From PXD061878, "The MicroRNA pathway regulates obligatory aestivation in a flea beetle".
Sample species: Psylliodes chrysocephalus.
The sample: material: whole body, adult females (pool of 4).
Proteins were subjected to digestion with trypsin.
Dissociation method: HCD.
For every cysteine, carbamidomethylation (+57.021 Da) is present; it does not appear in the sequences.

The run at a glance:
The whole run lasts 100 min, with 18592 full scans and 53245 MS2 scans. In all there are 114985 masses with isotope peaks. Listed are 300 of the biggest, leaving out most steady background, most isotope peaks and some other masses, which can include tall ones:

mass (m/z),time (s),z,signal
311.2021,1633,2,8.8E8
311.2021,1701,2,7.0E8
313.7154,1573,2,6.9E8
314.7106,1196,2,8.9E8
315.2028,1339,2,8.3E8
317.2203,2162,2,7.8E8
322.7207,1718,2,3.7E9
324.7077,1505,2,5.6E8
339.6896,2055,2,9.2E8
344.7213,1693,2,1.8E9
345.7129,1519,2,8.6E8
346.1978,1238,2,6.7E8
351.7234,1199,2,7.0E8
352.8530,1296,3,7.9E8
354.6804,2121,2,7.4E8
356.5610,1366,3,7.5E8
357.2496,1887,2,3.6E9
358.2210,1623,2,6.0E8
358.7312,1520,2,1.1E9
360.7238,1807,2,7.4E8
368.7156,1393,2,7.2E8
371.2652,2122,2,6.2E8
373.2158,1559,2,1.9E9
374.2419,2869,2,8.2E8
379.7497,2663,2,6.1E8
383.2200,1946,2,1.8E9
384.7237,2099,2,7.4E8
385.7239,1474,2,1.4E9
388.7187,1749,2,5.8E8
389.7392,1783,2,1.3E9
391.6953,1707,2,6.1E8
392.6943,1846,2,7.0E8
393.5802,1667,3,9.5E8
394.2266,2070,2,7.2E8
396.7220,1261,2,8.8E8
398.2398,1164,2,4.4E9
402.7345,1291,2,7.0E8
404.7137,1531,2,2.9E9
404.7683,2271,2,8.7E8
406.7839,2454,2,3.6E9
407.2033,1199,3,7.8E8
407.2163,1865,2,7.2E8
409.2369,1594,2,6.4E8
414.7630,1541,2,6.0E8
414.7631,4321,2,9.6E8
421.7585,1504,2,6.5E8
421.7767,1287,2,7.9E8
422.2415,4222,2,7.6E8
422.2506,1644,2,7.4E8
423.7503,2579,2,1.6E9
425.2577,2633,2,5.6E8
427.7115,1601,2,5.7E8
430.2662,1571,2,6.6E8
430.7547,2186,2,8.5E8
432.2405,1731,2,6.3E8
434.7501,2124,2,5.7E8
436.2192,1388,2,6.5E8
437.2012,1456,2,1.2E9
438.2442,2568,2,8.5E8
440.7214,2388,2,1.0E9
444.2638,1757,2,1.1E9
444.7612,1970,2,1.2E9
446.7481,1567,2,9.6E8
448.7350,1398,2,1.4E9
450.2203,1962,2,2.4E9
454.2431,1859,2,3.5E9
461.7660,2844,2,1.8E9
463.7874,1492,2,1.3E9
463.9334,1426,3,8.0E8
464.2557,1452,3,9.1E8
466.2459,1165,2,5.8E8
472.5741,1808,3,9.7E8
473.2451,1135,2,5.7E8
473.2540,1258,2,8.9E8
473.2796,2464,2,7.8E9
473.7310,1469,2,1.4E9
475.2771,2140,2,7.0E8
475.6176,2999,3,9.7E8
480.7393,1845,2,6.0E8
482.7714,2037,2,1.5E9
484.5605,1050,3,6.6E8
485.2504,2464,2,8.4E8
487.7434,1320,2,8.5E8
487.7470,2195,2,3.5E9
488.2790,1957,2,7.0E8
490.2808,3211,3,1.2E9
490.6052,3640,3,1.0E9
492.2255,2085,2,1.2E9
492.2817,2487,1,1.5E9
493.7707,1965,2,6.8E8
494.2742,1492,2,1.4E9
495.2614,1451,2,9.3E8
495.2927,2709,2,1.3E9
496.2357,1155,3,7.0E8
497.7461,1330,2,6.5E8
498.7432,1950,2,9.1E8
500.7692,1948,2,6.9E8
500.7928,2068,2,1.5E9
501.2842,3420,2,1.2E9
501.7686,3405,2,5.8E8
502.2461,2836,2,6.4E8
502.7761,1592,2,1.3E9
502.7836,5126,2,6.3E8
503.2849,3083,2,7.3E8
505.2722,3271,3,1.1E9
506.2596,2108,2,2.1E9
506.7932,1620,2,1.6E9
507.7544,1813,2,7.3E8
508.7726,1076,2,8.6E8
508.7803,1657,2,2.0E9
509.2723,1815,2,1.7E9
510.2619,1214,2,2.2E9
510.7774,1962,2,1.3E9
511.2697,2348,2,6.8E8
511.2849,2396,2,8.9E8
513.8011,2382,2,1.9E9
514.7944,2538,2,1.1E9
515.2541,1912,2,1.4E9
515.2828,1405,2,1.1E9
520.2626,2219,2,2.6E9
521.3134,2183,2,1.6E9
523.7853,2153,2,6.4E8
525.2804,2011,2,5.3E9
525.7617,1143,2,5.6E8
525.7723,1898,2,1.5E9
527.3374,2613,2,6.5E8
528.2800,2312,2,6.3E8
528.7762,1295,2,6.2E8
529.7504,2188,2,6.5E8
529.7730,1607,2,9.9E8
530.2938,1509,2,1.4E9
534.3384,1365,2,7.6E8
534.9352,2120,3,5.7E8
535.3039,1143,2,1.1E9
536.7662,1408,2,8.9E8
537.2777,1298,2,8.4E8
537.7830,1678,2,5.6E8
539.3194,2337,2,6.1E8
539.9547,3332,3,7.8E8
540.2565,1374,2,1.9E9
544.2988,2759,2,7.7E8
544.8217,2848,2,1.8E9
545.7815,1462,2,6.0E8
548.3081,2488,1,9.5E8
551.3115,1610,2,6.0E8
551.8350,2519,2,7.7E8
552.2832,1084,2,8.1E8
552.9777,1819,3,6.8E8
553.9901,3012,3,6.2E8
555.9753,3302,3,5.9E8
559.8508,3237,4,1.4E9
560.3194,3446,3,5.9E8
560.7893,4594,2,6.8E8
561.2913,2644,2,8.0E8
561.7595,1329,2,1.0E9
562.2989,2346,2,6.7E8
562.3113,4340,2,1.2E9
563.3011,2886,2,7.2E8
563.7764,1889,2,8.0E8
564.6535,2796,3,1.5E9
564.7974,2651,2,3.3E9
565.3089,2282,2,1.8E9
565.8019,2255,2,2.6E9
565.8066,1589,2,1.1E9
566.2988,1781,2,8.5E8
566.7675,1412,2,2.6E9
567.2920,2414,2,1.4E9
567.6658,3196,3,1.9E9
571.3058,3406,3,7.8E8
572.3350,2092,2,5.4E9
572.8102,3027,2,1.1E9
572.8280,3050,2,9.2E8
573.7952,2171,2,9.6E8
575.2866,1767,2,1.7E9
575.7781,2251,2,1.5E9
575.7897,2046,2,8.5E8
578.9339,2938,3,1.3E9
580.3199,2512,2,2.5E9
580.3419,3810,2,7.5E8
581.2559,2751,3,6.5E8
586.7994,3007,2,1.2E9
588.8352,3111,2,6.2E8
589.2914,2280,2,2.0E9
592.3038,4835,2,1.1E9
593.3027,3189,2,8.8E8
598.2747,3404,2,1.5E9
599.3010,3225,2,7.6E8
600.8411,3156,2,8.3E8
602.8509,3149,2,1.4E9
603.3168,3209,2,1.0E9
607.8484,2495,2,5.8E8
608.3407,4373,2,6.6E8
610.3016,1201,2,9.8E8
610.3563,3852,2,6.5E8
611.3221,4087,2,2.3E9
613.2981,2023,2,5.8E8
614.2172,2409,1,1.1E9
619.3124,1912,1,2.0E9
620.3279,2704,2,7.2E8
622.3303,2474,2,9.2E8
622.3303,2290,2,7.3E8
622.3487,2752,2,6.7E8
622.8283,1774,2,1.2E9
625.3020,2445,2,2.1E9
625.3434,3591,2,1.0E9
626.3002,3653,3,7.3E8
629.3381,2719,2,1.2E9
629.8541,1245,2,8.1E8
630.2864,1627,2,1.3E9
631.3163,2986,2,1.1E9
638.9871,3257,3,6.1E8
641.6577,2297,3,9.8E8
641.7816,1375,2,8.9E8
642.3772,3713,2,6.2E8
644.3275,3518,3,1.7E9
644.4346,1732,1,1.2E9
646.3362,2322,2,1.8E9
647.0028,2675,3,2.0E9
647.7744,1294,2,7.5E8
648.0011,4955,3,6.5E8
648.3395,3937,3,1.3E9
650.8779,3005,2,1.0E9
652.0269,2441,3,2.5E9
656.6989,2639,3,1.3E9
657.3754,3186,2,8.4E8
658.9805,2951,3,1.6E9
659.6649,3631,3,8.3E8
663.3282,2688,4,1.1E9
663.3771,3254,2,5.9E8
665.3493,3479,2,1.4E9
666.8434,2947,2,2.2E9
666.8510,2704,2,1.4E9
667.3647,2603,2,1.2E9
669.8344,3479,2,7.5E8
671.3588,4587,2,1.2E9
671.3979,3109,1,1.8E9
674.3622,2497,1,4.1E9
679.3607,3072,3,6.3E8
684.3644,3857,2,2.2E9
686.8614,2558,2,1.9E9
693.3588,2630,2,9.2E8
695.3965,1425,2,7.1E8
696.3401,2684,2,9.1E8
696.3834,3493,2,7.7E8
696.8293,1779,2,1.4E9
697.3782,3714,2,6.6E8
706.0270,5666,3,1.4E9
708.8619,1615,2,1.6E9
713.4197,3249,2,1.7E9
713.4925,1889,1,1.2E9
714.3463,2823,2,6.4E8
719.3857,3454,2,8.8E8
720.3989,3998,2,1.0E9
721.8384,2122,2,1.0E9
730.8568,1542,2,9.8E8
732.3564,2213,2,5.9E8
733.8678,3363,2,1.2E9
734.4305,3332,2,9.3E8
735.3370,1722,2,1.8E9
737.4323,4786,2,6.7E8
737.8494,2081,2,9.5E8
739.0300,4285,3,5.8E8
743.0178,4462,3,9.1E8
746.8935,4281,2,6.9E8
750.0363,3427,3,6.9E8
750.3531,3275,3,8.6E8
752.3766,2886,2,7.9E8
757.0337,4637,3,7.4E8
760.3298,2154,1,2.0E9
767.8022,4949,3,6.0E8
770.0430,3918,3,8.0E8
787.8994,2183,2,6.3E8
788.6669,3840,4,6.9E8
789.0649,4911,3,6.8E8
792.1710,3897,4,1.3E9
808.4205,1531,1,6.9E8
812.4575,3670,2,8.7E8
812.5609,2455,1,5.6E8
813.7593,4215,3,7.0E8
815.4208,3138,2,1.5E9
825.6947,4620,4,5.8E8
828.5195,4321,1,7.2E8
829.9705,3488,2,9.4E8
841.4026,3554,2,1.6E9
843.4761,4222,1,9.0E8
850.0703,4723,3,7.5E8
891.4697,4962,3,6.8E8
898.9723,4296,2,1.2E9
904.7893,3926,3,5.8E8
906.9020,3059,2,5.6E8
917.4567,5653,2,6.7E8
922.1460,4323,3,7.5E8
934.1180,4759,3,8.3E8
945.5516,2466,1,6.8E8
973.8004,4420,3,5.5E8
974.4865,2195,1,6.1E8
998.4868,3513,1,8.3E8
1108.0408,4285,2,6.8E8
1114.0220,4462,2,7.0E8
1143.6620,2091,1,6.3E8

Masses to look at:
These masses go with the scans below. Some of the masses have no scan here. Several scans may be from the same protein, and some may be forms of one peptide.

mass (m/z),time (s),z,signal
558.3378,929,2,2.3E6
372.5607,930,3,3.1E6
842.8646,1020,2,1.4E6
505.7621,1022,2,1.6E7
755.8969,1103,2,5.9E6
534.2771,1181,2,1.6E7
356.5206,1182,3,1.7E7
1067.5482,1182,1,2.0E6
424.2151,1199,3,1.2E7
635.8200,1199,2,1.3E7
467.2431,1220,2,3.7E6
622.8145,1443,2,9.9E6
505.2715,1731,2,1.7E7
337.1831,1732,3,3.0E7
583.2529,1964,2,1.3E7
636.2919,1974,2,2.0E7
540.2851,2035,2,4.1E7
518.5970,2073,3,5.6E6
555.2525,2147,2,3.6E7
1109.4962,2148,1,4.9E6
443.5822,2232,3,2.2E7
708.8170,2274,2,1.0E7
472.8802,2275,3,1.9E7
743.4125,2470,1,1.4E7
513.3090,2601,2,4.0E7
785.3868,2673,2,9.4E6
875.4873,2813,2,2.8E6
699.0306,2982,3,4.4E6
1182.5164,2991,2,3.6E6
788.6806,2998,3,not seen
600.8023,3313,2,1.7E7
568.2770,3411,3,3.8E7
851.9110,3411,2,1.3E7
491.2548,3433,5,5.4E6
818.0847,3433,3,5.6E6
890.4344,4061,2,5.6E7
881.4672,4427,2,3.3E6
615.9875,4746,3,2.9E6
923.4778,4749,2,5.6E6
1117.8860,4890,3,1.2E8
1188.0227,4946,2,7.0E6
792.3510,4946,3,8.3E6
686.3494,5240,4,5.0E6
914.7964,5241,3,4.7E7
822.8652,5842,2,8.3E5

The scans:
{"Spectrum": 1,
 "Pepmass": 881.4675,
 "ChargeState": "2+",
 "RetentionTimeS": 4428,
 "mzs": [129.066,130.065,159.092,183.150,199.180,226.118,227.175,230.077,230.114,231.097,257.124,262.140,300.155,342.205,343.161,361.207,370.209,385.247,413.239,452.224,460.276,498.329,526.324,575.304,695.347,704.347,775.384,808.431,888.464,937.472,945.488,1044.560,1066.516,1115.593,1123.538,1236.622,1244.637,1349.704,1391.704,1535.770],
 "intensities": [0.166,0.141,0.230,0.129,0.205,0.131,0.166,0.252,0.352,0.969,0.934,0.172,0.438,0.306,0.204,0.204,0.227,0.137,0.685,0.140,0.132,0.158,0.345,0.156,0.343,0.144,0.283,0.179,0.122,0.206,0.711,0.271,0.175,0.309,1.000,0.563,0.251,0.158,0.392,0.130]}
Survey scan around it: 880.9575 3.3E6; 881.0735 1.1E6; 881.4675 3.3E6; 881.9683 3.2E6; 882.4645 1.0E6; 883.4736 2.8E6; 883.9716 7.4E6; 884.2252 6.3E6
Proposed sequence: ILDALLGEEIGSVYNR
Assignment confidence: 0.90
Fragment assignments: 199.180 a2 | 227.175 b2 | 300.155 internal LDA | 342.205 b3 | 385.247 a4 | 413.239 b4 | 452.224 y3 | 498.329 a5 | 526.324 b5 | 695.347 y6 | 808.431 y7 | 937.472 y8 | 1066.516 y9 | 1123.538 y10 | 1236.622 y11 | 1349.704 y12 | 1535.770 y14

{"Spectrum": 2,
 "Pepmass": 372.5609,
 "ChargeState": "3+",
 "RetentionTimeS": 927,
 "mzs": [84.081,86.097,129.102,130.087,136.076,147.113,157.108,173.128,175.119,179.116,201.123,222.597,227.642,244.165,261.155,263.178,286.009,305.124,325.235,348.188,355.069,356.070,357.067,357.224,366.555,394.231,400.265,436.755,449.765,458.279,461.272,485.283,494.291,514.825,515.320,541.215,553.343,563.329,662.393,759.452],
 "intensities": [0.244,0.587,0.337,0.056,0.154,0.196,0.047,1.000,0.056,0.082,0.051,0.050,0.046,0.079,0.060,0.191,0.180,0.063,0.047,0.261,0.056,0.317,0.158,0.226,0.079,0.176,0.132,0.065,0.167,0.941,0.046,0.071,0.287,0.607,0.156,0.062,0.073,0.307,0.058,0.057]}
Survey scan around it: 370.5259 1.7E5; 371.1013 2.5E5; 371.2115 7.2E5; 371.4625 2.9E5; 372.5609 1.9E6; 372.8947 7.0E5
Proposed sequence: SIRPVYRPK
Assignment confidence: 0.99
Fragment assignments: 84.081 Imm-K-NH3 | 86.097 Imm-L/I | 129.102 y1-H2O | 130.087 y1-NH3 | 136.076 Imm-Y | 147.113 y1 | 173.128 a2 | 179.116 b3++ | 201.123 b2 | 227.642 b4++ | 244.165 y2 | 357.224 b3 | 366.555 precursor-H2O+++ | 400.265 y3 | 436.755 b7++ | 449.765 y7-NH3++ | 458.279 y7++ | 485.283 b8++ | 514.825 y8++ | 553.343 b5 | 563.329 y4 | 662.393 y5 | 759.452 y6

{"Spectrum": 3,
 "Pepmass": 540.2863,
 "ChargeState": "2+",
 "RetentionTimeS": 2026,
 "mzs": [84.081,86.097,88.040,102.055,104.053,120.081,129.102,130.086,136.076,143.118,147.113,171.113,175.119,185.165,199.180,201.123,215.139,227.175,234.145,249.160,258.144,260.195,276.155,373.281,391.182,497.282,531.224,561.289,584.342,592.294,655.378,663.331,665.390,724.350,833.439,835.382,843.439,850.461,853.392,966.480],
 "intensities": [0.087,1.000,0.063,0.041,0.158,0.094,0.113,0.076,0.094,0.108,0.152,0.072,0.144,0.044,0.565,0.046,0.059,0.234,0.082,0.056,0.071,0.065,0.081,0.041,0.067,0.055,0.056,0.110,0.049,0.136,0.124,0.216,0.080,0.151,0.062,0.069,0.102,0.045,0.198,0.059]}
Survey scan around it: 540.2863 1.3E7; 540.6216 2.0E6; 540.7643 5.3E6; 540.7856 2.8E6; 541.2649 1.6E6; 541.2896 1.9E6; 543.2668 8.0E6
Proposed sequence: LLEYGLDEK
Assignment confidence: 0.99
Fragment assignments: 84.081 Imm-K-NH3 | 86.097 Imm-L/I | 88.040 Imm-D | 102.055 Imm-E | 129.102 y1-H2O | 130.086 y1-NH3 | 136.076 Imm-Y | 143.118 internal GL-CO | 147.113 y1 | 171.113 internal GL | 199.180 a2 | 227.175 b2 | 258.144 y2-H2O | 276.155 y2 | 391.182 y3 | 561.289 y5 | 724.350 y6 | 835.382 y7-H2O | 853.392 y7 | 966.480 y8

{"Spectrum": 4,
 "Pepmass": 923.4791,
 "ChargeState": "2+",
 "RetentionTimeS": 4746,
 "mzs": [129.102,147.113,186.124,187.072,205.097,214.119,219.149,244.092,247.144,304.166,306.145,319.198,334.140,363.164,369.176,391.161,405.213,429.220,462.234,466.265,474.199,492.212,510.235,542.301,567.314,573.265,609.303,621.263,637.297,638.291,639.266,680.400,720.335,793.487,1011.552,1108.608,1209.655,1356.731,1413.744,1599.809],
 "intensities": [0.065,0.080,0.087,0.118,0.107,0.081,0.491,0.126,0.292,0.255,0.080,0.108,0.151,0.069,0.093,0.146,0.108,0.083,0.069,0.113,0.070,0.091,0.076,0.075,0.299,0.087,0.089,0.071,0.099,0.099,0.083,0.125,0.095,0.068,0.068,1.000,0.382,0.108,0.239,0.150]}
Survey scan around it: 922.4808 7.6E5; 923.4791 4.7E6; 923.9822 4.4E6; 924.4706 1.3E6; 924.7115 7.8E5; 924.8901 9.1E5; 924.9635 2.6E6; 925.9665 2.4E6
Proposed sequence: VFGEGFTPSMLITFTAK
Assignment confidence: 0.99
Fragment assignments: 129.102 y1-H2O | 147.113 y1 | 187.072 internal GE | 205.097 internal FG | 219.149 a2 | 244.092 internal GEG | 247.144 b2 | 304.166 b3 | 306.145 internal GFT | 319.198 y3 | 334.140 internal FGE | 391.161 internal FGEG | 429.220 internal PSML | 466.265 y4 | 542.301 internal PSMLI | 567.314 y5 | 609.303 a6 | 637.297 b6 | 680.400 y6 | 720.335 b7-H2O | 793.487 y7 | 1011.552 y9 | 1108.608 y10 | 1209.655 y11 | 1356.731 y12 | 1413.744 y13 | 1599.809 y15

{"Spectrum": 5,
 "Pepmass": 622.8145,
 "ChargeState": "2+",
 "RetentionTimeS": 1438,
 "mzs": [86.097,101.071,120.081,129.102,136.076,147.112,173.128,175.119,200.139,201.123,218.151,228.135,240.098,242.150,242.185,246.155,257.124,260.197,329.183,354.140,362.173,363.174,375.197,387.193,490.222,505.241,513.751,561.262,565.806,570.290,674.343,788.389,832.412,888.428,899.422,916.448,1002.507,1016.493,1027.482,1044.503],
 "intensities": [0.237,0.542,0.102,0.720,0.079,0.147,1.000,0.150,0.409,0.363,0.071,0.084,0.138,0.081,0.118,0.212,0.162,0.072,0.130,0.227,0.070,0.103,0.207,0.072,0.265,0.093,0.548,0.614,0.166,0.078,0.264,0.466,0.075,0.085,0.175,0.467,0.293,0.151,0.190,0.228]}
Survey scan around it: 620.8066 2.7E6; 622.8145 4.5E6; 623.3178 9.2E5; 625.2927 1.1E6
Proposed sequence: SLQQNLADEAR
Assignment confidence: 0.99
Fragment assignments: 86.097 Imm-L/I | 101.071 Imm-Q | 173.128 a2 | 175.119 y1 | 200.139 internal NL-CO | 201.123 b2 | 228.135 internal NL | 242.150 internal LQ | 246.155 y2 | 257.124 internal QQ | 329.183 b3 | 375.197 y3 | 490.222 y4 | 513.751 y9-H2O++ | 561.262 y5 | 570.290 y10-H2O++ | 674.343 y6 | 788.389 y7 | 899.422 y8-NH3 | 916.448 y8 | 1027.482 y9-NH3 | 1044.503 y9

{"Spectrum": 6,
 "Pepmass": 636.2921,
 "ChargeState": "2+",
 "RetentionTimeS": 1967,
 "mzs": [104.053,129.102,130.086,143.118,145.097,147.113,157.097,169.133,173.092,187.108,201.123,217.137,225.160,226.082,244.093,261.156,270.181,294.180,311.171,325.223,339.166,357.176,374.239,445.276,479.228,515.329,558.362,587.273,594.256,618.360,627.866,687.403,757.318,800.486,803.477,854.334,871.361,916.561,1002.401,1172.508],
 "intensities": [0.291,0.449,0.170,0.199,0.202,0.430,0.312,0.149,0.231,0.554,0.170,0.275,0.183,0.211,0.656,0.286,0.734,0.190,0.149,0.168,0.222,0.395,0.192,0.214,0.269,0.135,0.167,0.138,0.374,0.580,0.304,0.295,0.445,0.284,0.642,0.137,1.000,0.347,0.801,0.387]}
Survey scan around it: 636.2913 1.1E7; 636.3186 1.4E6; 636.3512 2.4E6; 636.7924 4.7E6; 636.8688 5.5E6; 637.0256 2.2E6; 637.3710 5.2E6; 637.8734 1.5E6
Proposed sequence: VGLMNYDNSMK
Assignment confidence: 0.99
Fragment assignments: 104.053 Imm-M | 129.102 a2 | 130.086 y1-NH3 | 147.113 y1 | 157.097 b2 | 270.181 b3 | 479.228 y4 | 594.256 y5 | 757.318 y6 | 854.334 y7-NH3 | 871.361 y7 | 1002.401 y8 | 1172.508 y10

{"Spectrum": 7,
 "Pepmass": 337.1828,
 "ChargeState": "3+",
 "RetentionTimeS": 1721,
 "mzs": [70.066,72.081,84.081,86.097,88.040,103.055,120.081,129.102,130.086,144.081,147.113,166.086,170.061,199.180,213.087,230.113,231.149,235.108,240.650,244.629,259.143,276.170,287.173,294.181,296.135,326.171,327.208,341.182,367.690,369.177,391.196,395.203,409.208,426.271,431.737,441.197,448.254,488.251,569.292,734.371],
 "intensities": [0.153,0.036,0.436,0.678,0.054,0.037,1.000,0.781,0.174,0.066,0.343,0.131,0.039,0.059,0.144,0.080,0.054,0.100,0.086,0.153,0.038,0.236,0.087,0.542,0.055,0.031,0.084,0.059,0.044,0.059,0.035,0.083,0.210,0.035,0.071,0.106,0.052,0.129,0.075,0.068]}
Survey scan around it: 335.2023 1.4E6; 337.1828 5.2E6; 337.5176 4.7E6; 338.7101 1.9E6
Proposed sequence: FKPDIDFK
Assignment confidence: 0.99
Fragment assignments: 70.066 Imm-P | 84.081 Imm-K-NH3 | 86.097 Imm-L/I | 88.040 Imm-D | 120.081 Imm-F | 129.102 y1-H2O | 130.086 y1-NH3 | 147.113 y1 | 213.087 internal PD | 244.629 b4++ | 259.143 b2-NH3 | 276.170 b2 | 294.181 y2 | 326.171 internal PDI | 341.182 internal KPD | 367.690 y6++ | 391.196 y3-H2O | 409.208 y3 | 431.737 y7++ | 441.197 internal PDID | 488.251 b4 | 734.371 y6

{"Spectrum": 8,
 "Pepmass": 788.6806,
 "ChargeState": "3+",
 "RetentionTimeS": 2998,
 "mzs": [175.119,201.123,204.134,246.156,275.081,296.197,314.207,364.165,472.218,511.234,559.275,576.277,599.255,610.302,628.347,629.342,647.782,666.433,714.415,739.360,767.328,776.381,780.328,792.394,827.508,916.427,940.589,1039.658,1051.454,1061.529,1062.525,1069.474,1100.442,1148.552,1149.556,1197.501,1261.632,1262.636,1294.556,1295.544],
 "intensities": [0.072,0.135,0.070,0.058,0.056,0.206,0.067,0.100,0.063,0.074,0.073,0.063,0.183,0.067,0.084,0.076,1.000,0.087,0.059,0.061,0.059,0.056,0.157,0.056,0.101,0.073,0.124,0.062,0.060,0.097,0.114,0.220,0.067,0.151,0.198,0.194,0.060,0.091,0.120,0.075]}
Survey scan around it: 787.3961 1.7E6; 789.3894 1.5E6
Proposed sequence: YGGPPPGWEGAPPGSGCEVFCGK picked at isotope +1
Assignment confidence: 0.90
Fragment assignments: 204.134 y2 | 364.165 y3 | 472.218 b5 | 511.234 y4 | 599.255 y11++ | 610.302 y5 | 647.782 y12++ | 767.328 y15-H2O++ | 1051.454 b11-H2O | 1069.474 b11 | 1100.442 y10 | 1197.501 y11 | 1294.556 y12

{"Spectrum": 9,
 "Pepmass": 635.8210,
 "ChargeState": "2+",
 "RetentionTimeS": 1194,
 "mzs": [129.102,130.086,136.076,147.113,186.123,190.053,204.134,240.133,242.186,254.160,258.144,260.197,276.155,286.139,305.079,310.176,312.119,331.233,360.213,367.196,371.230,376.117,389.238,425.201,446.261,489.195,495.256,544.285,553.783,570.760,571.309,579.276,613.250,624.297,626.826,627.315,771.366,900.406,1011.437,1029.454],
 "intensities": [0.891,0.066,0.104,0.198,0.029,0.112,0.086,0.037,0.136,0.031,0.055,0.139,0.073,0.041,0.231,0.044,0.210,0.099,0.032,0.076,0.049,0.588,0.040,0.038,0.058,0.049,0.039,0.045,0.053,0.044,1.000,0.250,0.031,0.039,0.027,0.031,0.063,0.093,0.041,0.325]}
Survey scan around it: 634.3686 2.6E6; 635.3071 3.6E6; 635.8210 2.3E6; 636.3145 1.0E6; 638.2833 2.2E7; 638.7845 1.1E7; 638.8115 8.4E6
Proposed sequence: LKEEFEQYGK
Assignment confidence: 0.99
Fragment assignments: 129.102 y1-H2O | 130.086 y1-NH3 | 136.076 Imm-Y | 147.113 y1 | 186.123 y2-H2O | 204.134 y2 | 242.186 b2 | 367.196 y3 | 371.230 b3 | 495.256 y4 | 570.760 y9-NH3++ | 579.276 y9++ | 624.297 y5 | 771.366 y6 | 900.406 y7 | 1011.437 y8-H2O | 1029.454 y8

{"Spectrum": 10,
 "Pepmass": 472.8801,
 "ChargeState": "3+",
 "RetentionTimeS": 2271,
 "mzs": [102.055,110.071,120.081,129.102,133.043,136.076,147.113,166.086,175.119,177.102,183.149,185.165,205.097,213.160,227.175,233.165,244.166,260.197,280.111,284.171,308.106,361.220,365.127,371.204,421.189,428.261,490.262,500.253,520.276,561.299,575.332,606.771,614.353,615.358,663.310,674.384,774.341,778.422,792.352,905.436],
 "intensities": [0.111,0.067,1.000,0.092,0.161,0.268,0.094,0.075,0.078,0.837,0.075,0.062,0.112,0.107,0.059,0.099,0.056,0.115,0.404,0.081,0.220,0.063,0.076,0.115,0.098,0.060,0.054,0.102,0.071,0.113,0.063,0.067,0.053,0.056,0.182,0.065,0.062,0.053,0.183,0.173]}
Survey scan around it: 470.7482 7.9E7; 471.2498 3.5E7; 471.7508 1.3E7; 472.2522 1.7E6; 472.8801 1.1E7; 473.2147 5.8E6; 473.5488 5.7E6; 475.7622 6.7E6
Proposed sequence: GFCFLEYESHK
Assignment confidence: 0.99
Fragment assignments: 102.055 Imm-E | 110.071 Imm-H | 120.081 Imm-F | 129.102 y1-H2O | 133.043 Imm-C(cam) | 136.076 Imm-Y | 147.113 y1 | 177.102 a2 | 205.097 b2 | 280.111 internal FC-CO | 284.171 y2 | 308.106 internal FC | 365.127 b3 | 371.204 y3 | 421.189 internal CFL | 606.771 y9++ | 663.310 y5 | 774.341 y6-H2O | 792.352 y6 | 905.436 y7

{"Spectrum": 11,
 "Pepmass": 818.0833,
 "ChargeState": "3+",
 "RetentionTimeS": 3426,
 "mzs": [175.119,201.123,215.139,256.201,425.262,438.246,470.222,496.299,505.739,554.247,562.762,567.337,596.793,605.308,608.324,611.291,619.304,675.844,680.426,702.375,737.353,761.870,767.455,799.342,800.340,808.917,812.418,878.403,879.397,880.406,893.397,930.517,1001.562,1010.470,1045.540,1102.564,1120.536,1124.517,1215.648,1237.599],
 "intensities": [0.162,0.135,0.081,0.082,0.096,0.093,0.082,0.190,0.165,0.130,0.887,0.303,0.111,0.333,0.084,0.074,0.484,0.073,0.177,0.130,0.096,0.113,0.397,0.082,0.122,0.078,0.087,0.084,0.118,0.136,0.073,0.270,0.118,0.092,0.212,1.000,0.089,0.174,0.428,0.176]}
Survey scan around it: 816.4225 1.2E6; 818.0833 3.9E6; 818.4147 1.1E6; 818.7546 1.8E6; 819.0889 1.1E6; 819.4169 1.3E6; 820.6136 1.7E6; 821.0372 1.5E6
Proposed sequence: NDKLEHMAANILGDYSLAAHIR
Assignment confidence: 0.99
Fragment assignments: 175.119 y1 | 201.123 internal SL | 425.262 y3 | 470.222 b8++ | 496.299 y4 | 505.739 b9++ | 554.247 b10-NH3++ | 562.762 b10++ | 567.337 y5 | 608.324 y11++ | 619.304 b11++ | 675.844 b12++ | 680.426 y6 | 737.353 b6 | 761.870 b14++ | 767.455 y7 | 878.403 b16-NH3++ | 930.517 y8 | 1010.470 b9 | 1045.540 y9 | 1102.564 y10 | 1124.517 b10 | 1215.648 y11 | 1237.599 b11

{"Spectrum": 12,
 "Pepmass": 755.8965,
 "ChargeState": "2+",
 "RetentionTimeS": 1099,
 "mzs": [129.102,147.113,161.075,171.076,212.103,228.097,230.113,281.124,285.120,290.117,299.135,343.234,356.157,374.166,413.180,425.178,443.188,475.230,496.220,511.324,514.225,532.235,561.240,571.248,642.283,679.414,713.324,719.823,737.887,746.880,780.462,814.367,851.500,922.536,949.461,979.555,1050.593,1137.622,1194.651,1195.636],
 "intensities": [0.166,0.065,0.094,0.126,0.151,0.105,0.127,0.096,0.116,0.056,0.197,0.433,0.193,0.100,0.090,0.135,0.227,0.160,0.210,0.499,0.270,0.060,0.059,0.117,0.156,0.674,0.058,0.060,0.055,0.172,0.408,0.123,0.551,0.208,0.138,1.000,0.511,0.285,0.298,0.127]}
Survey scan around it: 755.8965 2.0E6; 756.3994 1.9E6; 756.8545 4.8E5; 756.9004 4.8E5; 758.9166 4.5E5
Proposed sequence: AGTSGSAGAATPAPAPVK
Assignment confidence: 0.99
Fragment assignments: 129.102 y1-H2O | 147.113 y1 | 212.103 b3-H2O | 230.113 b3 | 299.135 b4-H2O | 343.234 y3 | 356.157 b5-H2O | 374.166 b5 | 443.188 b6-H2O | 511.324 y5 | 514.225 b7-H2O | 532.235 b7 | 571.248 b8-H2O | 642.283 b9-H2O | 679.414 y7 | 713.324 b10-H2O | 780.462 y8 | 814.367 b11-H2O | 851.500 y9 | 922.536 y10 | 979.555 y11 | 1050.593 y12 | 1137.622 y13 | 1194.651 y14

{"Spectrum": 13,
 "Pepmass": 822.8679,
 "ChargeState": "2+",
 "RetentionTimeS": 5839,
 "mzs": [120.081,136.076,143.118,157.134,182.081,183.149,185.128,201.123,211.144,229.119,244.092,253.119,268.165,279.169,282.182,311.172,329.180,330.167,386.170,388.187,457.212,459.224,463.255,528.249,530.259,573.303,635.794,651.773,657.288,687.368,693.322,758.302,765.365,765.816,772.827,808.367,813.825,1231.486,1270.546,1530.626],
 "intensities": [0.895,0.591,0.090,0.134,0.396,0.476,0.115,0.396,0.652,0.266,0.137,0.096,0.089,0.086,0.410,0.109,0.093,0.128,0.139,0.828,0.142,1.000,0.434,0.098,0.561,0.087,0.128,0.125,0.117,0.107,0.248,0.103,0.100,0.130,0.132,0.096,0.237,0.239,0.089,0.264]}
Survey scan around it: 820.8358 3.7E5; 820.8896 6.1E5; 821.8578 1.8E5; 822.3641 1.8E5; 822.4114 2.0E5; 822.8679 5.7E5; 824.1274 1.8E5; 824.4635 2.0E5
Proposed sequence: unknown

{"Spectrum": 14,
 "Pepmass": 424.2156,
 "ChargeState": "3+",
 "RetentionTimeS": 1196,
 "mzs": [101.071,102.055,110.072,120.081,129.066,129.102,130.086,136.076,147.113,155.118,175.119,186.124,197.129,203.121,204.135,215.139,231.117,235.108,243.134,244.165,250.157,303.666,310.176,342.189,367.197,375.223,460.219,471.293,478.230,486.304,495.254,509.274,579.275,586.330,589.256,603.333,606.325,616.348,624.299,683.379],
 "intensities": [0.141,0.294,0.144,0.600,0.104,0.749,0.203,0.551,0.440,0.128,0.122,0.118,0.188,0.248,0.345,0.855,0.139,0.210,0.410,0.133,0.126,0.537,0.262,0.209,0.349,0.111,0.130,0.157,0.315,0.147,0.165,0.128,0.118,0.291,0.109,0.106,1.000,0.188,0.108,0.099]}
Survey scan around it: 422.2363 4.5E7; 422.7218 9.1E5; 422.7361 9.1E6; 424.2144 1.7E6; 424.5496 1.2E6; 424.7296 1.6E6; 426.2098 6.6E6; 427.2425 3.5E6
The same neutral mass as scan 9, in a different charge state and at about the same time. Shared peaks include that scan's y1, y2, y3, y4, y5 and y9++.
Proposed sequence: LKEEFEQYGK
Assignment confidence: 0.99
Fragment assignments: 101.071 Imm-Q | 102.055 Imm-E | 120.081 Imm-F | 129.102 y1-H2O | 130.086 y1-NH3 | 136.076 Imm-Y | 147.113 y1 | 186.124 y2-H2O | 204.135 y2 | 367.197 y3 | 478.230 y4-NH3 | 495.254 y4 | 579.275 y9++ | 624.299 y5

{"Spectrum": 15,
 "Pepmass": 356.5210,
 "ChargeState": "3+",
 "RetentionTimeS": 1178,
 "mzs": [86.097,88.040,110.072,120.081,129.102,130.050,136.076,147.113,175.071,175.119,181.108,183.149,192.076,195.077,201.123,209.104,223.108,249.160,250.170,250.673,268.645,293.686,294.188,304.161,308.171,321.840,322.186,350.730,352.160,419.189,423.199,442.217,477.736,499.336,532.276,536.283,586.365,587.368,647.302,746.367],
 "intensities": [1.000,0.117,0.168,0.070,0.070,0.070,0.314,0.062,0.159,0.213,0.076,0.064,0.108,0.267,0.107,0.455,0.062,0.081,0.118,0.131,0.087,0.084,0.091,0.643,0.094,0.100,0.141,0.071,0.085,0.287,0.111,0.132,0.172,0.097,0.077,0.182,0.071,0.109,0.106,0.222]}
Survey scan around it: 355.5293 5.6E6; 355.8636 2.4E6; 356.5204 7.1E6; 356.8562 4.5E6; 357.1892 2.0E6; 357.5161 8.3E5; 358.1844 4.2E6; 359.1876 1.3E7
Proposed sequence: LAHVDLDER
Assignment confidence: 0.99
Fragment assignments: 86.097 Imm-L/I | 88.040 Imm-D | 110.072 Imm-H | 175.119 y1 | 181.108 internal AH-CO | 209.104 internal AH | 268.645 b5++ | 304.161 y2 | 308.171 internal AHV | 322.186 b3 | 352.160 internal HVD | 419.189 y3 | 423.199 internal AHVD | 442.217 y7++ | 477.736 y8++ | 532.276 y4 | 536.283 b5 | 647.302 y5 | 746.367 y6

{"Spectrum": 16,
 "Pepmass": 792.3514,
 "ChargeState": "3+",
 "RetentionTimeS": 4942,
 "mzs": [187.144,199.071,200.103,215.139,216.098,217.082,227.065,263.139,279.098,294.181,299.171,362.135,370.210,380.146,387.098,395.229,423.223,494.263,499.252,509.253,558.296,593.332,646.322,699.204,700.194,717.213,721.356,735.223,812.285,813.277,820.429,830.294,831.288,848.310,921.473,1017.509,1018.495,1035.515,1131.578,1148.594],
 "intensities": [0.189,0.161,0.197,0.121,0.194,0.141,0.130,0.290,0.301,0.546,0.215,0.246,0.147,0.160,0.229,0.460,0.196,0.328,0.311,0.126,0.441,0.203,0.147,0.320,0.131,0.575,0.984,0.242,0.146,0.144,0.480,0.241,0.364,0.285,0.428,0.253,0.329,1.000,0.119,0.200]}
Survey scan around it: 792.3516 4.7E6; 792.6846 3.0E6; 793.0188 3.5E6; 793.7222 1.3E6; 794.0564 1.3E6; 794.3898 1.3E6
Proposed sequence: EDCDNTLYDTLNTVYYTFK
Assignment confidence: 0.99
Fragment assignments: 187.144 internal TL-CO | 215.139 internal TL | 216.098 internal NT | 217.082 a2 | 227.065 b2-H2O | 263.139 internal VY | 279.098 internal YD | 294.181 y2 | 362.135 internal YDT-H2O | 380.146 internal YDT | 387.098 b3-H2O | 395.229 y3 | 509.253 y8-H2O++ | 558.296 y4 | 717.213 b6-H2O | 721.356 y5 | 735.223 b6 | 820.429 y6 | 830.294 b7-H2O | 831.288 b7-NH3 | 848.310 b7 | 921.473 y7 | 1017.509 y8-H2O | 1018.495 y8-NH3 | 1035.515 y8 | 1131.578 y9-NH3 | 1148.594 y9

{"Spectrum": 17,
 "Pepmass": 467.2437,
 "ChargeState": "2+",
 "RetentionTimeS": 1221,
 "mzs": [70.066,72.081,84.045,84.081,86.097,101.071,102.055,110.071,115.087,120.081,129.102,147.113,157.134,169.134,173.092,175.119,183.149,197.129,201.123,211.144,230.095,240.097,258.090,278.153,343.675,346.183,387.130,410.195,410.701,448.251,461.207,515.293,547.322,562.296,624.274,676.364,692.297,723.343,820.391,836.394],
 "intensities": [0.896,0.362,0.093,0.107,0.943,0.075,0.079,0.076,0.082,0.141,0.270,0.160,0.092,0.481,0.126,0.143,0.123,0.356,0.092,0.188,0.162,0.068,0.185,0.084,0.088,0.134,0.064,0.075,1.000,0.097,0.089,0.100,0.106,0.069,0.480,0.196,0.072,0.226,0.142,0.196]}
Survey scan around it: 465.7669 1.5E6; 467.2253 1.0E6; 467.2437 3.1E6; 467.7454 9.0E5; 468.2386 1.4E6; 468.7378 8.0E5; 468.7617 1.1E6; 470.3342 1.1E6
Proposed sequence: IPVYDGNR
Assignment confidence: 0.99
Fragment assignments: 70.066 Imm-P | 72.081 Imm-V | 86.097 Imm-L/I | 169.134 internal PV-CO | 175.119 y1 | 183.149 a2 | 197.129 internal PV | 211.144 b2 | 346.183 y3 | 410.701 y7++ | 461.207 y4 | 624.274 y5 | 723.343 y6 | 820.391 y7

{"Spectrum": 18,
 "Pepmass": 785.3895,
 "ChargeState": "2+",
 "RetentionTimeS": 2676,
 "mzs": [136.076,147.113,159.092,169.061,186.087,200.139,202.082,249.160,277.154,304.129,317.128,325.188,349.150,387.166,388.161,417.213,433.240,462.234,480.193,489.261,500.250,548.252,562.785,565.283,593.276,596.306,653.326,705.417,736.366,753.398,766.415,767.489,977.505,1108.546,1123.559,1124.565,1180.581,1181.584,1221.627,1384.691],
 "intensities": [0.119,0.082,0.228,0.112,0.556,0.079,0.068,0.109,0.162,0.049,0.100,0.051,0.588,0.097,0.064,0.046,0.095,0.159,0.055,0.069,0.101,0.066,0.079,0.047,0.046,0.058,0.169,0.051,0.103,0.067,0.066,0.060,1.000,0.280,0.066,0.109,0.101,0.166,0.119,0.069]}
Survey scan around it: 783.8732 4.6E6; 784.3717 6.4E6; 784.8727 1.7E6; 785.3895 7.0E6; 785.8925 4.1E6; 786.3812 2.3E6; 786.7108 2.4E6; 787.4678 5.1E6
Proposed sequence: GQYLMPNIGYGSAAK
Assignment confidence: 0.99
Fragment assignments: 136.076 Imm-Y | 147.113 y1 | 169.061 b2-NH3 | 186.087 b2 | 200.139 y2-H2O | 249.160 internal YL-CO | 277.154 internal YL | 325.188 internal PNI | 349.150 b3 | 433.240 y5 | 462.234 b4 | 489.261 y10++ | 565.283 a5 | 593.276 b5 | 596.306 y6 | 653.326 y7 | 766.415 y8 | 977.505 y10 | 1108.546 y11 | 1221.627 y12 | 1384.691 y13

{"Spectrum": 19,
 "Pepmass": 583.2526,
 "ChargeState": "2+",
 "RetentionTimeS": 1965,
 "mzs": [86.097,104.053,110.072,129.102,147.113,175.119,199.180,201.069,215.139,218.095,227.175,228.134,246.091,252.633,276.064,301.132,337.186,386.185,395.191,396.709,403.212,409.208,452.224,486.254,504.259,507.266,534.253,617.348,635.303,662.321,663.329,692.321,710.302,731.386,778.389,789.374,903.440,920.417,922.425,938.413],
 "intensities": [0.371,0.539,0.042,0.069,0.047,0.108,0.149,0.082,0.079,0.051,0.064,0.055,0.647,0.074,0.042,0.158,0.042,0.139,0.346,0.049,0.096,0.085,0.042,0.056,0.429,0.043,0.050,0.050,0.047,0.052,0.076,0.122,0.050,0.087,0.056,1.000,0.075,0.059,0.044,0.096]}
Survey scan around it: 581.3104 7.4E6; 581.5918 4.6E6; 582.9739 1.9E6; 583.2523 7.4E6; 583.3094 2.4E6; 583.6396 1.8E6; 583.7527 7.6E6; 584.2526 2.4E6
Proposed sequence: GGMMPGTMPMR
Assignment confidence: 0.99
Fragment assignments: 104.053 Imm-M | 175.119 y1 | 218.095 a3 | 246.091 b3 | 386.185 y3-NH3 | 395.191 y7++ | 403.212 y3 | 534.253 y4 | 635.303 y5 | 692.321 y6 | 789.374 y7 | 920.417 y8
Further peaks fit a co-eluting peptide: AGLQHPNGQLNIPTMR [z=3] - 504.259 y4 | 507.266 b5 | 617.348 y5 | 731.386 y6 | 903.440 b9

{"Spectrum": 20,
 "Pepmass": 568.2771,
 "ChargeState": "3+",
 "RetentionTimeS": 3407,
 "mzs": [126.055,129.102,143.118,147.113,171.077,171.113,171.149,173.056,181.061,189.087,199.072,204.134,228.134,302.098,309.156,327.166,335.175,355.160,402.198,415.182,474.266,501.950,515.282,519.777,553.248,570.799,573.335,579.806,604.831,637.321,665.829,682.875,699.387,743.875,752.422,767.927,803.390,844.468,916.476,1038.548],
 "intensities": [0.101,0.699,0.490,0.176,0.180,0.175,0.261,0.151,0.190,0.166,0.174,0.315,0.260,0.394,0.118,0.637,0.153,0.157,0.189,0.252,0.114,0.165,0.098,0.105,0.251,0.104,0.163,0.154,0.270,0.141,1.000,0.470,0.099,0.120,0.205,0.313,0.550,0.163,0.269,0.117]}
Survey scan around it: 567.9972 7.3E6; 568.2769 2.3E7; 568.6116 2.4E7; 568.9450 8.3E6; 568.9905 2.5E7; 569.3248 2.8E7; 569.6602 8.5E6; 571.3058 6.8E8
Proposed sequence: ESGVGDELIHLSMMGK
Assignment confidence: 0.99
Fragment assignments: 129.102 y1-H2O | 147.113 y1 | 189.087 a2 | 199.072 b2-H2O | 204.134 y2 | 302.098 internal GDE | 335.175 y3 | 355.160 b4-H2O | 402.198 y7++ | 415.182 internal GDEL | 515.282 y9++ | 553.248 y5 | 570.799 y10-H2O++ | 579.806 y10++ | 637.321 y11++ | 665.829 y12++ | 743.875 y14++ | 803.390 y7 | 916.476 y8

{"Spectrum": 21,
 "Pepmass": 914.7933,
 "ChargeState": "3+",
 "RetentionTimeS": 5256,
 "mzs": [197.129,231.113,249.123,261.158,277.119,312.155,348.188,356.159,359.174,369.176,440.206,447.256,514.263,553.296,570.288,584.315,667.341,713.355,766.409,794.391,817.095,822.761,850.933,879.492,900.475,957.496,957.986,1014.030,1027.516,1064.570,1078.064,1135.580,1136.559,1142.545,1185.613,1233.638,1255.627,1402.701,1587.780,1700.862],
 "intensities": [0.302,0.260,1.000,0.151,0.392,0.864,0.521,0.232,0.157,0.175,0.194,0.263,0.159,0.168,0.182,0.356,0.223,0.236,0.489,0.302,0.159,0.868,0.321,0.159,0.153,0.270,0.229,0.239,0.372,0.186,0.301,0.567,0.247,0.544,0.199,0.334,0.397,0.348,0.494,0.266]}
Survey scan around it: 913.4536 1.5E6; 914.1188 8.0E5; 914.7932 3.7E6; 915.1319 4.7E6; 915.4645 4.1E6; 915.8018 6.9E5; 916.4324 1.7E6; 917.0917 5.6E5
Proposed sequence: EFPVDGALNVLGQFLDSNLEHVSNK
Assignment confidence: 0.99
Fragment assignments: 197.129 internal PV | 249.123 a2 | 261.158 y2 | 277.119 b2 | 312.155 internal PVD | 348.188 y3 | 356.159 b3-H2O | 369.176 internal PVDG | 447.256 y4 | 514.263 y9++ | 553.296 internal PVDGAL | 584.315 y5 | 713.355 y6 | 794.391 y14++ | 822.761 y23+++ | 850.933 y15++ | 900.475 y16++ | 957.496 y17++ | 1014.030 y18++ | 1027.516 y9 | 1078.064 y20++ | 1135.580 y21++ | 1142.545 y10 | 1233.638 y23++ | 1255.627 y11 | 1402.701 y12 | 1587.780 y14 | 1700.862 y15

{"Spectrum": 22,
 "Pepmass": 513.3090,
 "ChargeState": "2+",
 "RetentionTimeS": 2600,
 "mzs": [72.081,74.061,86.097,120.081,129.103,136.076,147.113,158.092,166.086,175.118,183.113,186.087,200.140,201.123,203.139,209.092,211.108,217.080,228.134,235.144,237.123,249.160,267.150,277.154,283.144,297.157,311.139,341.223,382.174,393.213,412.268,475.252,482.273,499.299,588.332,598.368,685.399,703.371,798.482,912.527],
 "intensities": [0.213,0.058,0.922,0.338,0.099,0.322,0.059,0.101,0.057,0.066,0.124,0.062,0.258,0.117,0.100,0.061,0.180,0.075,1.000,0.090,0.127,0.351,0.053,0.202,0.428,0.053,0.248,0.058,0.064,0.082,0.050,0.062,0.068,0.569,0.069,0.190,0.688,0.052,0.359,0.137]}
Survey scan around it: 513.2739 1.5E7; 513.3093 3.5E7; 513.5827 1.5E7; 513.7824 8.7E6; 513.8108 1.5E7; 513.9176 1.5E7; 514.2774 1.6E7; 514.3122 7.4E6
Proposed sequence: INISVPNLR
Assignment confidence: 0.99
Fragment assignments: 72.081 Imm-V | 86.097 Imm-L/I | 158.092 y1-NH3 | 175.118 y1 | 183.113 internal IS-H2O | 200.140 a2 | 201.123 internal IS | 211.108 b2-NH3 | 228.134 b2 | 341.223 b3 | 482.273 y4-NH3 | 499.299 y4 | 598.368 y5 | 685.399 y6 | 798.482 y7 | 912.527 y8

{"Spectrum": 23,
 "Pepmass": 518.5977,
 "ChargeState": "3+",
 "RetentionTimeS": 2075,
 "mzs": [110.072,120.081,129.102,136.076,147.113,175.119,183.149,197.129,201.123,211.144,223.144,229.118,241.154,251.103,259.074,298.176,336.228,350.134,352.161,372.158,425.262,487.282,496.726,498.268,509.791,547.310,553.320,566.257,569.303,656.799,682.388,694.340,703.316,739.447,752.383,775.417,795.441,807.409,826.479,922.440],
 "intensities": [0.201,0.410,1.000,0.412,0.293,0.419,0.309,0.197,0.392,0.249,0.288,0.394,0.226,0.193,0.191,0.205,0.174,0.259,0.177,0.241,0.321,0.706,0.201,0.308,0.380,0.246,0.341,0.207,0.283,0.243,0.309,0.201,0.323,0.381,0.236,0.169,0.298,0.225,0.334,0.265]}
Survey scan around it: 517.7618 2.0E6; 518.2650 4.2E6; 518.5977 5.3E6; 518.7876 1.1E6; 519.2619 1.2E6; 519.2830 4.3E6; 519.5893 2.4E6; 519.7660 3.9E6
Proposed sequence: IKDYAFIHFEDR
Assignment confidence: 0.90
Fragment assignments: 110.072 Imm-H | 120.081 Imm-F | 136.076 Imm-Y | 175.119 y1 | 352.161 y5++ | 566.257 y4 | 656.799 y10++ | 703.316 y5

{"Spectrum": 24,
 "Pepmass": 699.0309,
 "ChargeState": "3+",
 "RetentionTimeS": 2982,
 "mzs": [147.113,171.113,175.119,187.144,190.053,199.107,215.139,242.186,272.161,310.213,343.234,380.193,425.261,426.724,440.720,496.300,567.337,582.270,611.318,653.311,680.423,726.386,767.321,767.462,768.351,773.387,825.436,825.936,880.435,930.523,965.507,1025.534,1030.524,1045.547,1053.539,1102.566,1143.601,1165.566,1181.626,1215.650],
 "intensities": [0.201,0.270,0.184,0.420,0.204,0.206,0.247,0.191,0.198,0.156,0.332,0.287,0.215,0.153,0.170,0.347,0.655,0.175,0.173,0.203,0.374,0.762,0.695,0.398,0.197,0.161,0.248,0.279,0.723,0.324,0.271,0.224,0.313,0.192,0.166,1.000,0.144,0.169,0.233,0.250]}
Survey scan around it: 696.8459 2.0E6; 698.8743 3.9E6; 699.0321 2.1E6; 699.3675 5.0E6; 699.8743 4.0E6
Relative to scan 11, this peptide measures about 357.16 Da lighter. Recurring here: scan 11's y4, y5, y6, y7, y8, y9, y10 and y11. Moved by the same mass, divided by the ion's charge: scan 11's b6 to 380.193 (b3 here), b9 to 653.311 (b6 here), b11 to 880.435 (b8 here), b11++ to 440.720 (b8++ here).
Proposed sequence: LEHMAANILGDYSLAAHIR
Assignment confidence: 0.99
Fragment assignments: 171.113 internal LG | 175.119 y1 | 215.139 a2 | 272.161 internal SLA | 380.193 b3 | 425.261 y3 | 440.720 b8++ | 496.300 y4 | 567.337 y5 | 582.270 b5 | 653.311 b6 | 680.423 y6 | 767.462 y7 | 880.435 b8 | 930.523 y8 | 1045.547 y9 | 1102.566 y10 | 1165.566 b11 | 1215.650 y11

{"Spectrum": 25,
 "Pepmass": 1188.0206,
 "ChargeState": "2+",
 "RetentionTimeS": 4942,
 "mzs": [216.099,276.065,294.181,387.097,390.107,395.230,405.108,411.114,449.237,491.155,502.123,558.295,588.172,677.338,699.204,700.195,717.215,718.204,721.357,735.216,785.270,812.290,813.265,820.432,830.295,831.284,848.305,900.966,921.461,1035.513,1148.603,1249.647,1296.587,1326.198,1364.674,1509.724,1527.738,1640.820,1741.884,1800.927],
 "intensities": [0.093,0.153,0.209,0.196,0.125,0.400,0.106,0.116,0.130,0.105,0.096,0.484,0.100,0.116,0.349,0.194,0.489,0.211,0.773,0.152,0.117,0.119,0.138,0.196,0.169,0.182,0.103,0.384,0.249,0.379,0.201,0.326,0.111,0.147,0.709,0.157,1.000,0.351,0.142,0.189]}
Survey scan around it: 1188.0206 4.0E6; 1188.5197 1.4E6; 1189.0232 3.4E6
Same neutral mass as scan 16, in a different charge state and at about the same time. The peaks in common include scan 16's y2, y3, y4, y5, y6, y7, y8 and y9.
Proposed sequence: EDCDNTLYDTLNTVYYTFK
Assignment confidence: 0.99
Fragment assignments: 216.099 internal NT | 276.065 internal DC | 294.181 y2 | 387.097 b3-H2O | 390.107 internal CDN | 395.230 y3 | 405.108 b3 | 491.155 internal CDNT | 502.123 b4-H2O | 558.295 y4 | 717.215 b6-H2O | 718.204 b6-NH3 | 721.357 y5 | 735.216 b6 | 820.432 y6 | 830.295 b7-H2O | 831.284 b7-NH3 | 848.305 b7 | 921.461 y7 | 1035.513 y8 | 1148.603 y9 | 1249.647 y10 | 1364.674 y11 | 1509.724 y12-H2O | 1527.738 y12 | 1640.820 y13 | 1741.884 y14

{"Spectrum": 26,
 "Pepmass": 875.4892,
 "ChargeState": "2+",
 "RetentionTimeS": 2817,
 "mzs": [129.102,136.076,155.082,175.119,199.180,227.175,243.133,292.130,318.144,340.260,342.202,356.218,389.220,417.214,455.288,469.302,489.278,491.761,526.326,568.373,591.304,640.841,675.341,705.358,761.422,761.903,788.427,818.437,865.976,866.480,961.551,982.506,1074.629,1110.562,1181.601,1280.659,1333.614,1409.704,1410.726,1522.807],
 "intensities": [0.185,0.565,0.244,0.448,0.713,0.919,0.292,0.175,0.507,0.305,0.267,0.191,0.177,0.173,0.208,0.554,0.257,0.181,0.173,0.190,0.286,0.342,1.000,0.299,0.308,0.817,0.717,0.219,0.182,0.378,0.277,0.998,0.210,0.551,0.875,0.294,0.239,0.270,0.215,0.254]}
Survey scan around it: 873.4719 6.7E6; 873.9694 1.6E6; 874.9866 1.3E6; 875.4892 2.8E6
Proposed sequence: IILEVGGKCEFKEVK picked at isotope +1
Assignment confidence: 0.85
Fragment assignments: 129.102 y1-H2O | 199.180 a2 | 227.175 b2 | 243.133 internal LE | 340.260 b3 | 342.202 internal LEV | 356.218 internal ILE | 455.288 internal ILEV | 469.302 b4 | 568.373 b5 | 591.304 y10++ | 640.841 y11++ | 705.358 y12++ | 761.422 y6-H2O | 761.903 y13++ | 818.437 y14++ | 865.976 precursor-H2O++ | 866.480 precursor-NH3++ | 1181.601 y10 | 1280.659 y11 | 1409.704 y12 | 1522.807 y13

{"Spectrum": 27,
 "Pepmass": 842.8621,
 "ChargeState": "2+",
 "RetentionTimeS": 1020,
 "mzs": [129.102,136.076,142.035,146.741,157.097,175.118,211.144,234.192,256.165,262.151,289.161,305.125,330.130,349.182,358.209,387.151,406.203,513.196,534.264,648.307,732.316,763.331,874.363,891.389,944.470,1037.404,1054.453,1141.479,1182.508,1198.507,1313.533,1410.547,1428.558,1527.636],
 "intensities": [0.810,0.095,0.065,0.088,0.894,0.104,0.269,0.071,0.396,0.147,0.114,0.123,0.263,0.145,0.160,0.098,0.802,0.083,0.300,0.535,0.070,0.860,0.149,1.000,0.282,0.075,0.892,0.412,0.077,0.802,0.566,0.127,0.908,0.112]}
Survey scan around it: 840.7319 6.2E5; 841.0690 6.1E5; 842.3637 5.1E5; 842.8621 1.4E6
Proposed sequence: GVVDDGSYQDNQGSSR picked at isotope +1
Assignment confidence: 0.99
Fragment assignments: 129.102 a2 | 136.076 Imm-Y | 157.097 b2 | 175.118 y1 | 256.165 b3 | 262.151 y2 | 330.130 internal VDD | 349.182 y3 | 387.151 internal VDDG | 406.203 y4 | 534.264 y5 | 648.307 y6 | 763.331 y7 | 874.363 y8-NH3 | 891.389 y8 | 1054.453 y9 | 1141.479 y10 | 1198.507 y11 | 1313.533 y12 | 1410.547 y13-H2O | 1428.558 y13 | 1527.636 y14

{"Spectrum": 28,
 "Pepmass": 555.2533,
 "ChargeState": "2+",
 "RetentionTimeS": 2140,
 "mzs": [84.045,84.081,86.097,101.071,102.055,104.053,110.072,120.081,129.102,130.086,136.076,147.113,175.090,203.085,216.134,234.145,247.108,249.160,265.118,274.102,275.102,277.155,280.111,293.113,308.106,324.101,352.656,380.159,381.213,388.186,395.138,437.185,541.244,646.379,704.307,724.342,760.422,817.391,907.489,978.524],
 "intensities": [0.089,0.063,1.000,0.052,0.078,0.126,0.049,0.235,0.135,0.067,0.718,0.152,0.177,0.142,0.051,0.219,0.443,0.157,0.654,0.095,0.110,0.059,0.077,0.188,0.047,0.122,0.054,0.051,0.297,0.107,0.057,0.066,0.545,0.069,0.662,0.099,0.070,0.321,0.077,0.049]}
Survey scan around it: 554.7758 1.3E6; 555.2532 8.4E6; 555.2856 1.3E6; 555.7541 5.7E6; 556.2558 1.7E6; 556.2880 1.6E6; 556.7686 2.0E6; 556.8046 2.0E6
Proposed sequence: EYLYCFSK
Assignment confidence: 0.99
Fragment assignments: 84.045 Imm-E-H2O | 84.081 Imm-K-NH3 | 86.097 Imm-L/I | 102.055 a1 | 120.081 Imm-F | 129.102 y1-H2O | 130.086 y1-NH3 | 136.076 Imm-Y | 147.113 y1 | 216.134 y2-H2O | 234.145 y2 | 249.160 internal YL-CO | 265.118 a2 | 275.102 b2-H2O | 277.155 internal YL | 280.111 internal CF-CO | 293.113 b2 | 308.106 internal CF | 324.101 internal YC | 352.656 y5++ | 381.213 y3 | 388.186 b3-H2O | 395.138 internal CFS | 437.185 internal LYC | 541.244 y4 | 704.307 y5 | 817.391 y6

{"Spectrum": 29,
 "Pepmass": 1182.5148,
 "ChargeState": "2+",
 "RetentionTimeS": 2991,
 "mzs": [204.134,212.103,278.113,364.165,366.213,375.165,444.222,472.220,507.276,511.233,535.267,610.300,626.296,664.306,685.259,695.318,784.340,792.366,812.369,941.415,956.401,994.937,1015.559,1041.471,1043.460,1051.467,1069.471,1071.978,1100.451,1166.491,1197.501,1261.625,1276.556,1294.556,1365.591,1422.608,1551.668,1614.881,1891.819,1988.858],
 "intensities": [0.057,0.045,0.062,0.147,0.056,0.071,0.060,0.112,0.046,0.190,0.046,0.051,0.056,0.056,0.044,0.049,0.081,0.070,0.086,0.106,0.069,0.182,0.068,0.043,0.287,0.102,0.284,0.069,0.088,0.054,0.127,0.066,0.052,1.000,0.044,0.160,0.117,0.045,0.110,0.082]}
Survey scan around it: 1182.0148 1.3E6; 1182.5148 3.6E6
Proposed sequence: YGGPPPGWEGAPPGSGCEVFCGK picked at isotope +1
Assignment confidence: 0.99
Fragment assignments: 204.134 y2 | 212.103 internal GGP | 278.113 b3 | 364.165 y3 | 375.165 b4 | 444.222 a5 | 472.220 b5 | 511.233 y4 | 535.267 internal PPPGW | 610.300 y5 | 626.296 b7 | 664.306 internal PPPGWE | 812.369 b8 | 941.415 b9 | 956.401 y8 | 994.937 y19++ | 1043.460 y20++ | 1051.467 b11-H2O | 1069.471 b11 | 1071.978 y21++ | 1100.451 y10 | 1197.501 y11 | 1276.556 y12-H2O | 1294.556 y12 | 1365.591 y13 | 1422.608 y14 | 1551.668 y15 | 1891.819 y18 | 1988.858 y19

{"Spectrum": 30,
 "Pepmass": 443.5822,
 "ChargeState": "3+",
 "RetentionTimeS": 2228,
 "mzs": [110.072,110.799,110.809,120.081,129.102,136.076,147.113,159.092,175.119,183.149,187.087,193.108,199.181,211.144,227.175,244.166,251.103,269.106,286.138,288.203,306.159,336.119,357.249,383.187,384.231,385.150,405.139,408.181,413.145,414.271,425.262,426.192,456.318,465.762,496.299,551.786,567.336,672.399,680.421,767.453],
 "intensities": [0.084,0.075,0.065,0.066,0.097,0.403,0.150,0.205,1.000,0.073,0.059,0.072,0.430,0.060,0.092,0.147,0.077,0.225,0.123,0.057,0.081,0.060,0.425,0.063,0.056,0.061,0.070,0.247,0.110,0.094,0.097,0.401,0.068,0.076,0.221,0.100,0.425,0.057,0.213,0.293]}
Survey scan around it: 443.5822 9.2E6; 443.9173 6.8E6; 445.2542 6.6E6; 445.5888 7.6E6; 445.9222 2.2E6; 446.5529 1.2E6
Relative to scan 24, this peptide measures about 766.35 Da lighter. Recurring here: that scan's y1, y3, y4, y5, y6 and y7.
Proposed sequence: ILGDYSLAAHIR
Assignment confidence: 0.99
Fragment assignments: 110.072 Imm-H | 136.076 Imm-Y | 175.119 y1 | 199.181 a2 | 227.175 b2 | 251.103 internal YS | 286.138 internal LGD | 288.203 y2 | 336.119 internal GDY | 384.231 y7++ | 425.262 y3 | 465.762 y8++ | 496.299 y4 | 551.786 y10++ | 567.336 y5 | 680.421 y6 | 767.453 y7

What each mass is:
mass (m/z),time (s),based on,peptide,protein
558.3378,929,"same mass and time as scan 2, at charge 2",SIRPVYRPK,60S ribosomal protein L32 (A0A9P0CKQ2)
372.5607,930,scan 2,SIRPVYRPK,60S ribosomal protein L32 (A0A9P0CKQ2)
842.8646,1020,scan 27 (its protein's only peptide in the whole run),GVVDDGSYQDNQGSSR picked at isotope +1,Uncharacterized protein (A0A9P0GA88) (rests on one peptide)
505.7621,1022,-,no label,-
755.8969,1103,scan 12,AGTSGSAGAATPAPAPVK,RRM domain-containing protein (A0A9P0G2U8)
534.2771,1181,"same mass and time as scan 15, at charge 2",LAHVDLDER,RRM domain-containing protein (A0A9P0G2U8)
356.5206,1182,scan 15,LAHVDLDER,RRM domain-containing protein (A0A9P0G2U8)
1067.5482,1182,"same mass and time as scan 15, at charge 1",LAHVDLDER,RRM domain-containing protein (A0A9P0G2U8)
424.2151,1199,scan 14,LKEEFEQYGK,RRM domain-containing protein (A0A9P0G2U8)
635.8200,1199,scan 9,LKEEFEQYGK,RRM domain-containing protein (A0A9P0G2U8)
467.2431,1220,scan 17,IPVYDGNR,Ancient conserved domain protein 2 (A0A9P0DAV9)
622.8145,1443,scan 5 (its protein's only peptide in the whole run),SLQQNLADEAR,Uncharacterized protein (A0A9P0GA88) (rests on one peptide)
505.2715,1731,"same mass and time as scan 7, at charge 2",FKPDIDFK,Uncharacterized protein (A0A9P0GAI8)
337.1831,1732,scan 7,FKPDIDFK,Uncharacterized protein (A0A9P0GAI8)
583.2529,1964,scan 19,GGMMPGTMPMR,RRM domain-containing protein (A0A9P0G2U8)
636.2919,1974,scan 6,VGLMNYDNSMK,Uncharacterized protein (A0A9P0GAI8)
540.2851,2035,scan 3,LLEYGLDEK,RRM domain-containing protein (A0A9P0G2U8)
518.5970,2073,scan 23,IKDYAFIHFEDR,RRM domain-containing protein (A0A9P0G2U8)
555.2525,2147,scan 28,EYLYCFSK,Uncharacterized protein (A0A9P0GAI8)
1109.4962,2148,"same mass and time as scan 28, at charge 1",EYLYCFSK,Uncharacterized protein (A0A9P0GAI8)
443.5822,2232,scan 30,ILGDYSLAAHIR,Uncharacterized protein (A0A9P0GAI8)
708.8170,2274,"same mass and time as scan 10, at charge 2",GFCFLEYESHK,RRM domain-containing protein (A0A9P0G2U8)
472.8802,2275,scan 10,GFCFLEYESHK,RRM domain-containing protein (A0A9P0G2U8)
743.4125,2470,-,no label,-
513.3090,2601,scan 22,INISVPNLR,RRM domain-containing protein (A0A9P0G2U8)
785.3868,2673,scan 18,GQYLMPNIGYGSAAK,60S ribosomal protein L32 (A0A9P0CKQ2)
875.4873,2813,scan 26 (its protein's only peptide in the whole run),IILEVGGKCEFKEVK picked at isotope +1,Large ribosomal subunit protein uL16m (A0A9P0GI06) (rests on one peptide)
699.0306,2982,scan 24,LEHMAANILGDYSLAAHIR,Uncharacterized protein (A0A9P0GAI8)
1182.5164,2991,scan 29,YGGPPPGWEGAPPGSGCEVFCGK picked at isotope +1,RRM domain-containing protein (A0A9P0G2U8)
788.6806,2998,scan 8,YGGPPPGWEGAPPGSGCEVFCGK picked at isotope +1,RRM domain-containing protein (A0A9P0G2U8)
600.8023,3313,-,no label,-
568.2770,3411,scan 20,ESGVGDELIHLSMMGK,Uncharacterized protein (A0A9P0GAI8)
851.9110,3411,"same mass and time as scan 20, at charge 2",ESGVGDELIHLSMMGK,Uncharacterized protein (A0A9P0GAI8)
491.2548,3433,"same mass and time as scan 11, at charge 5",NDKLEHMAANILGDYSLAAHIR,Uncharacterized protein (A0A9P0GAI8)
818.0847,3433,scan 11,NDKLEHMAANILGDYSLAAHIR,Uncharacterized protein (A0A9P0GAI8)
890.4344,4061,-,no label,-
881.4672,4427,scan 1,ILDALLGEEIGSVYNR,Ancient conserved domain protein 2 (A0A9P0DAV9)
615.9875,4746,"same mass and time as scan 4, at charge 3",VFGEGFTPSMLITFTAK,Ancient conserved domain protein 2 (A0A9P0DAV9)
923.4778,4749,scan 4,VFGEGFTPSMLITFTAK,Ancient conserved domain protein 2 (A0A9P0DAV9)
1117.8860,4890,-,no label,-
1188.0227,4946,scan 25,EDCDNTLYDTLNTVYYTFK,Uncharacterized protein (A0A9P0GAI8)
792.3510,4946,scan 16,EDCDNTLYDTLNTVYYTFK,Uncharacterized protein (A0A9P0GAI8)
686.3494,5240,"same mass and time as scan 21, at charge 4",EFPVDGALNVLGQFLDSNLEHVSNK,RRM domain-containing protein (A0A9P0G2U8)
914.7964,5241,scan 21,EFPVDGALNVLGQFLDSNLEHVSNK,RRM domain-containing protein (A0A9P0G2U8)
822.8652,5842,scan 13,no label,-

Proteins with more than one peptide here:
- Scans 1, 4 and 17: 3 peptides of Ancient conserved domain protein 2 (PSYICH_LOCUS13405, A0A9P0DAV9). These scans cover residues 222-238, 455-470 and 540-547 of its 917 residues.
- Scans 2 and 18: 2 peptides of 60S ribosomal protein L32 (PSYICH_LOCUS3328, A0A9P0CKQ2). These scans cover residues 2-10 and 50-64 of its 134 residues.
- Scans 3, 8, 9, 10, 12, 14, 15, 19, 21, 22, 23 and 29: 10 peptides of RRM domain-containing protein (PSYICH_LOCUS1090, A0A9P0G2U8). These scans cover residues 28-36, 50-58, 65-89, 106-123, 150-172, 240-248, 291-301, 358-367, 374-385 and 438-448 of its 651 residues.
- Scans 5 and 27: 2 peptides of Uncharacterized protein (PSYICH_LOCUS7431, A0A9P0GA88). These scans cover residues 148-174 of its 233 residues.
- Scans 6, 7, 11, 16, 20, 24, 25, 28 and 30: 8 peptides of Uncharacterized protein (PSYICH_LOCUS7784, A0A9P0GAI8). These scans cover residues 44-75 and 77-128 of its 162 residues.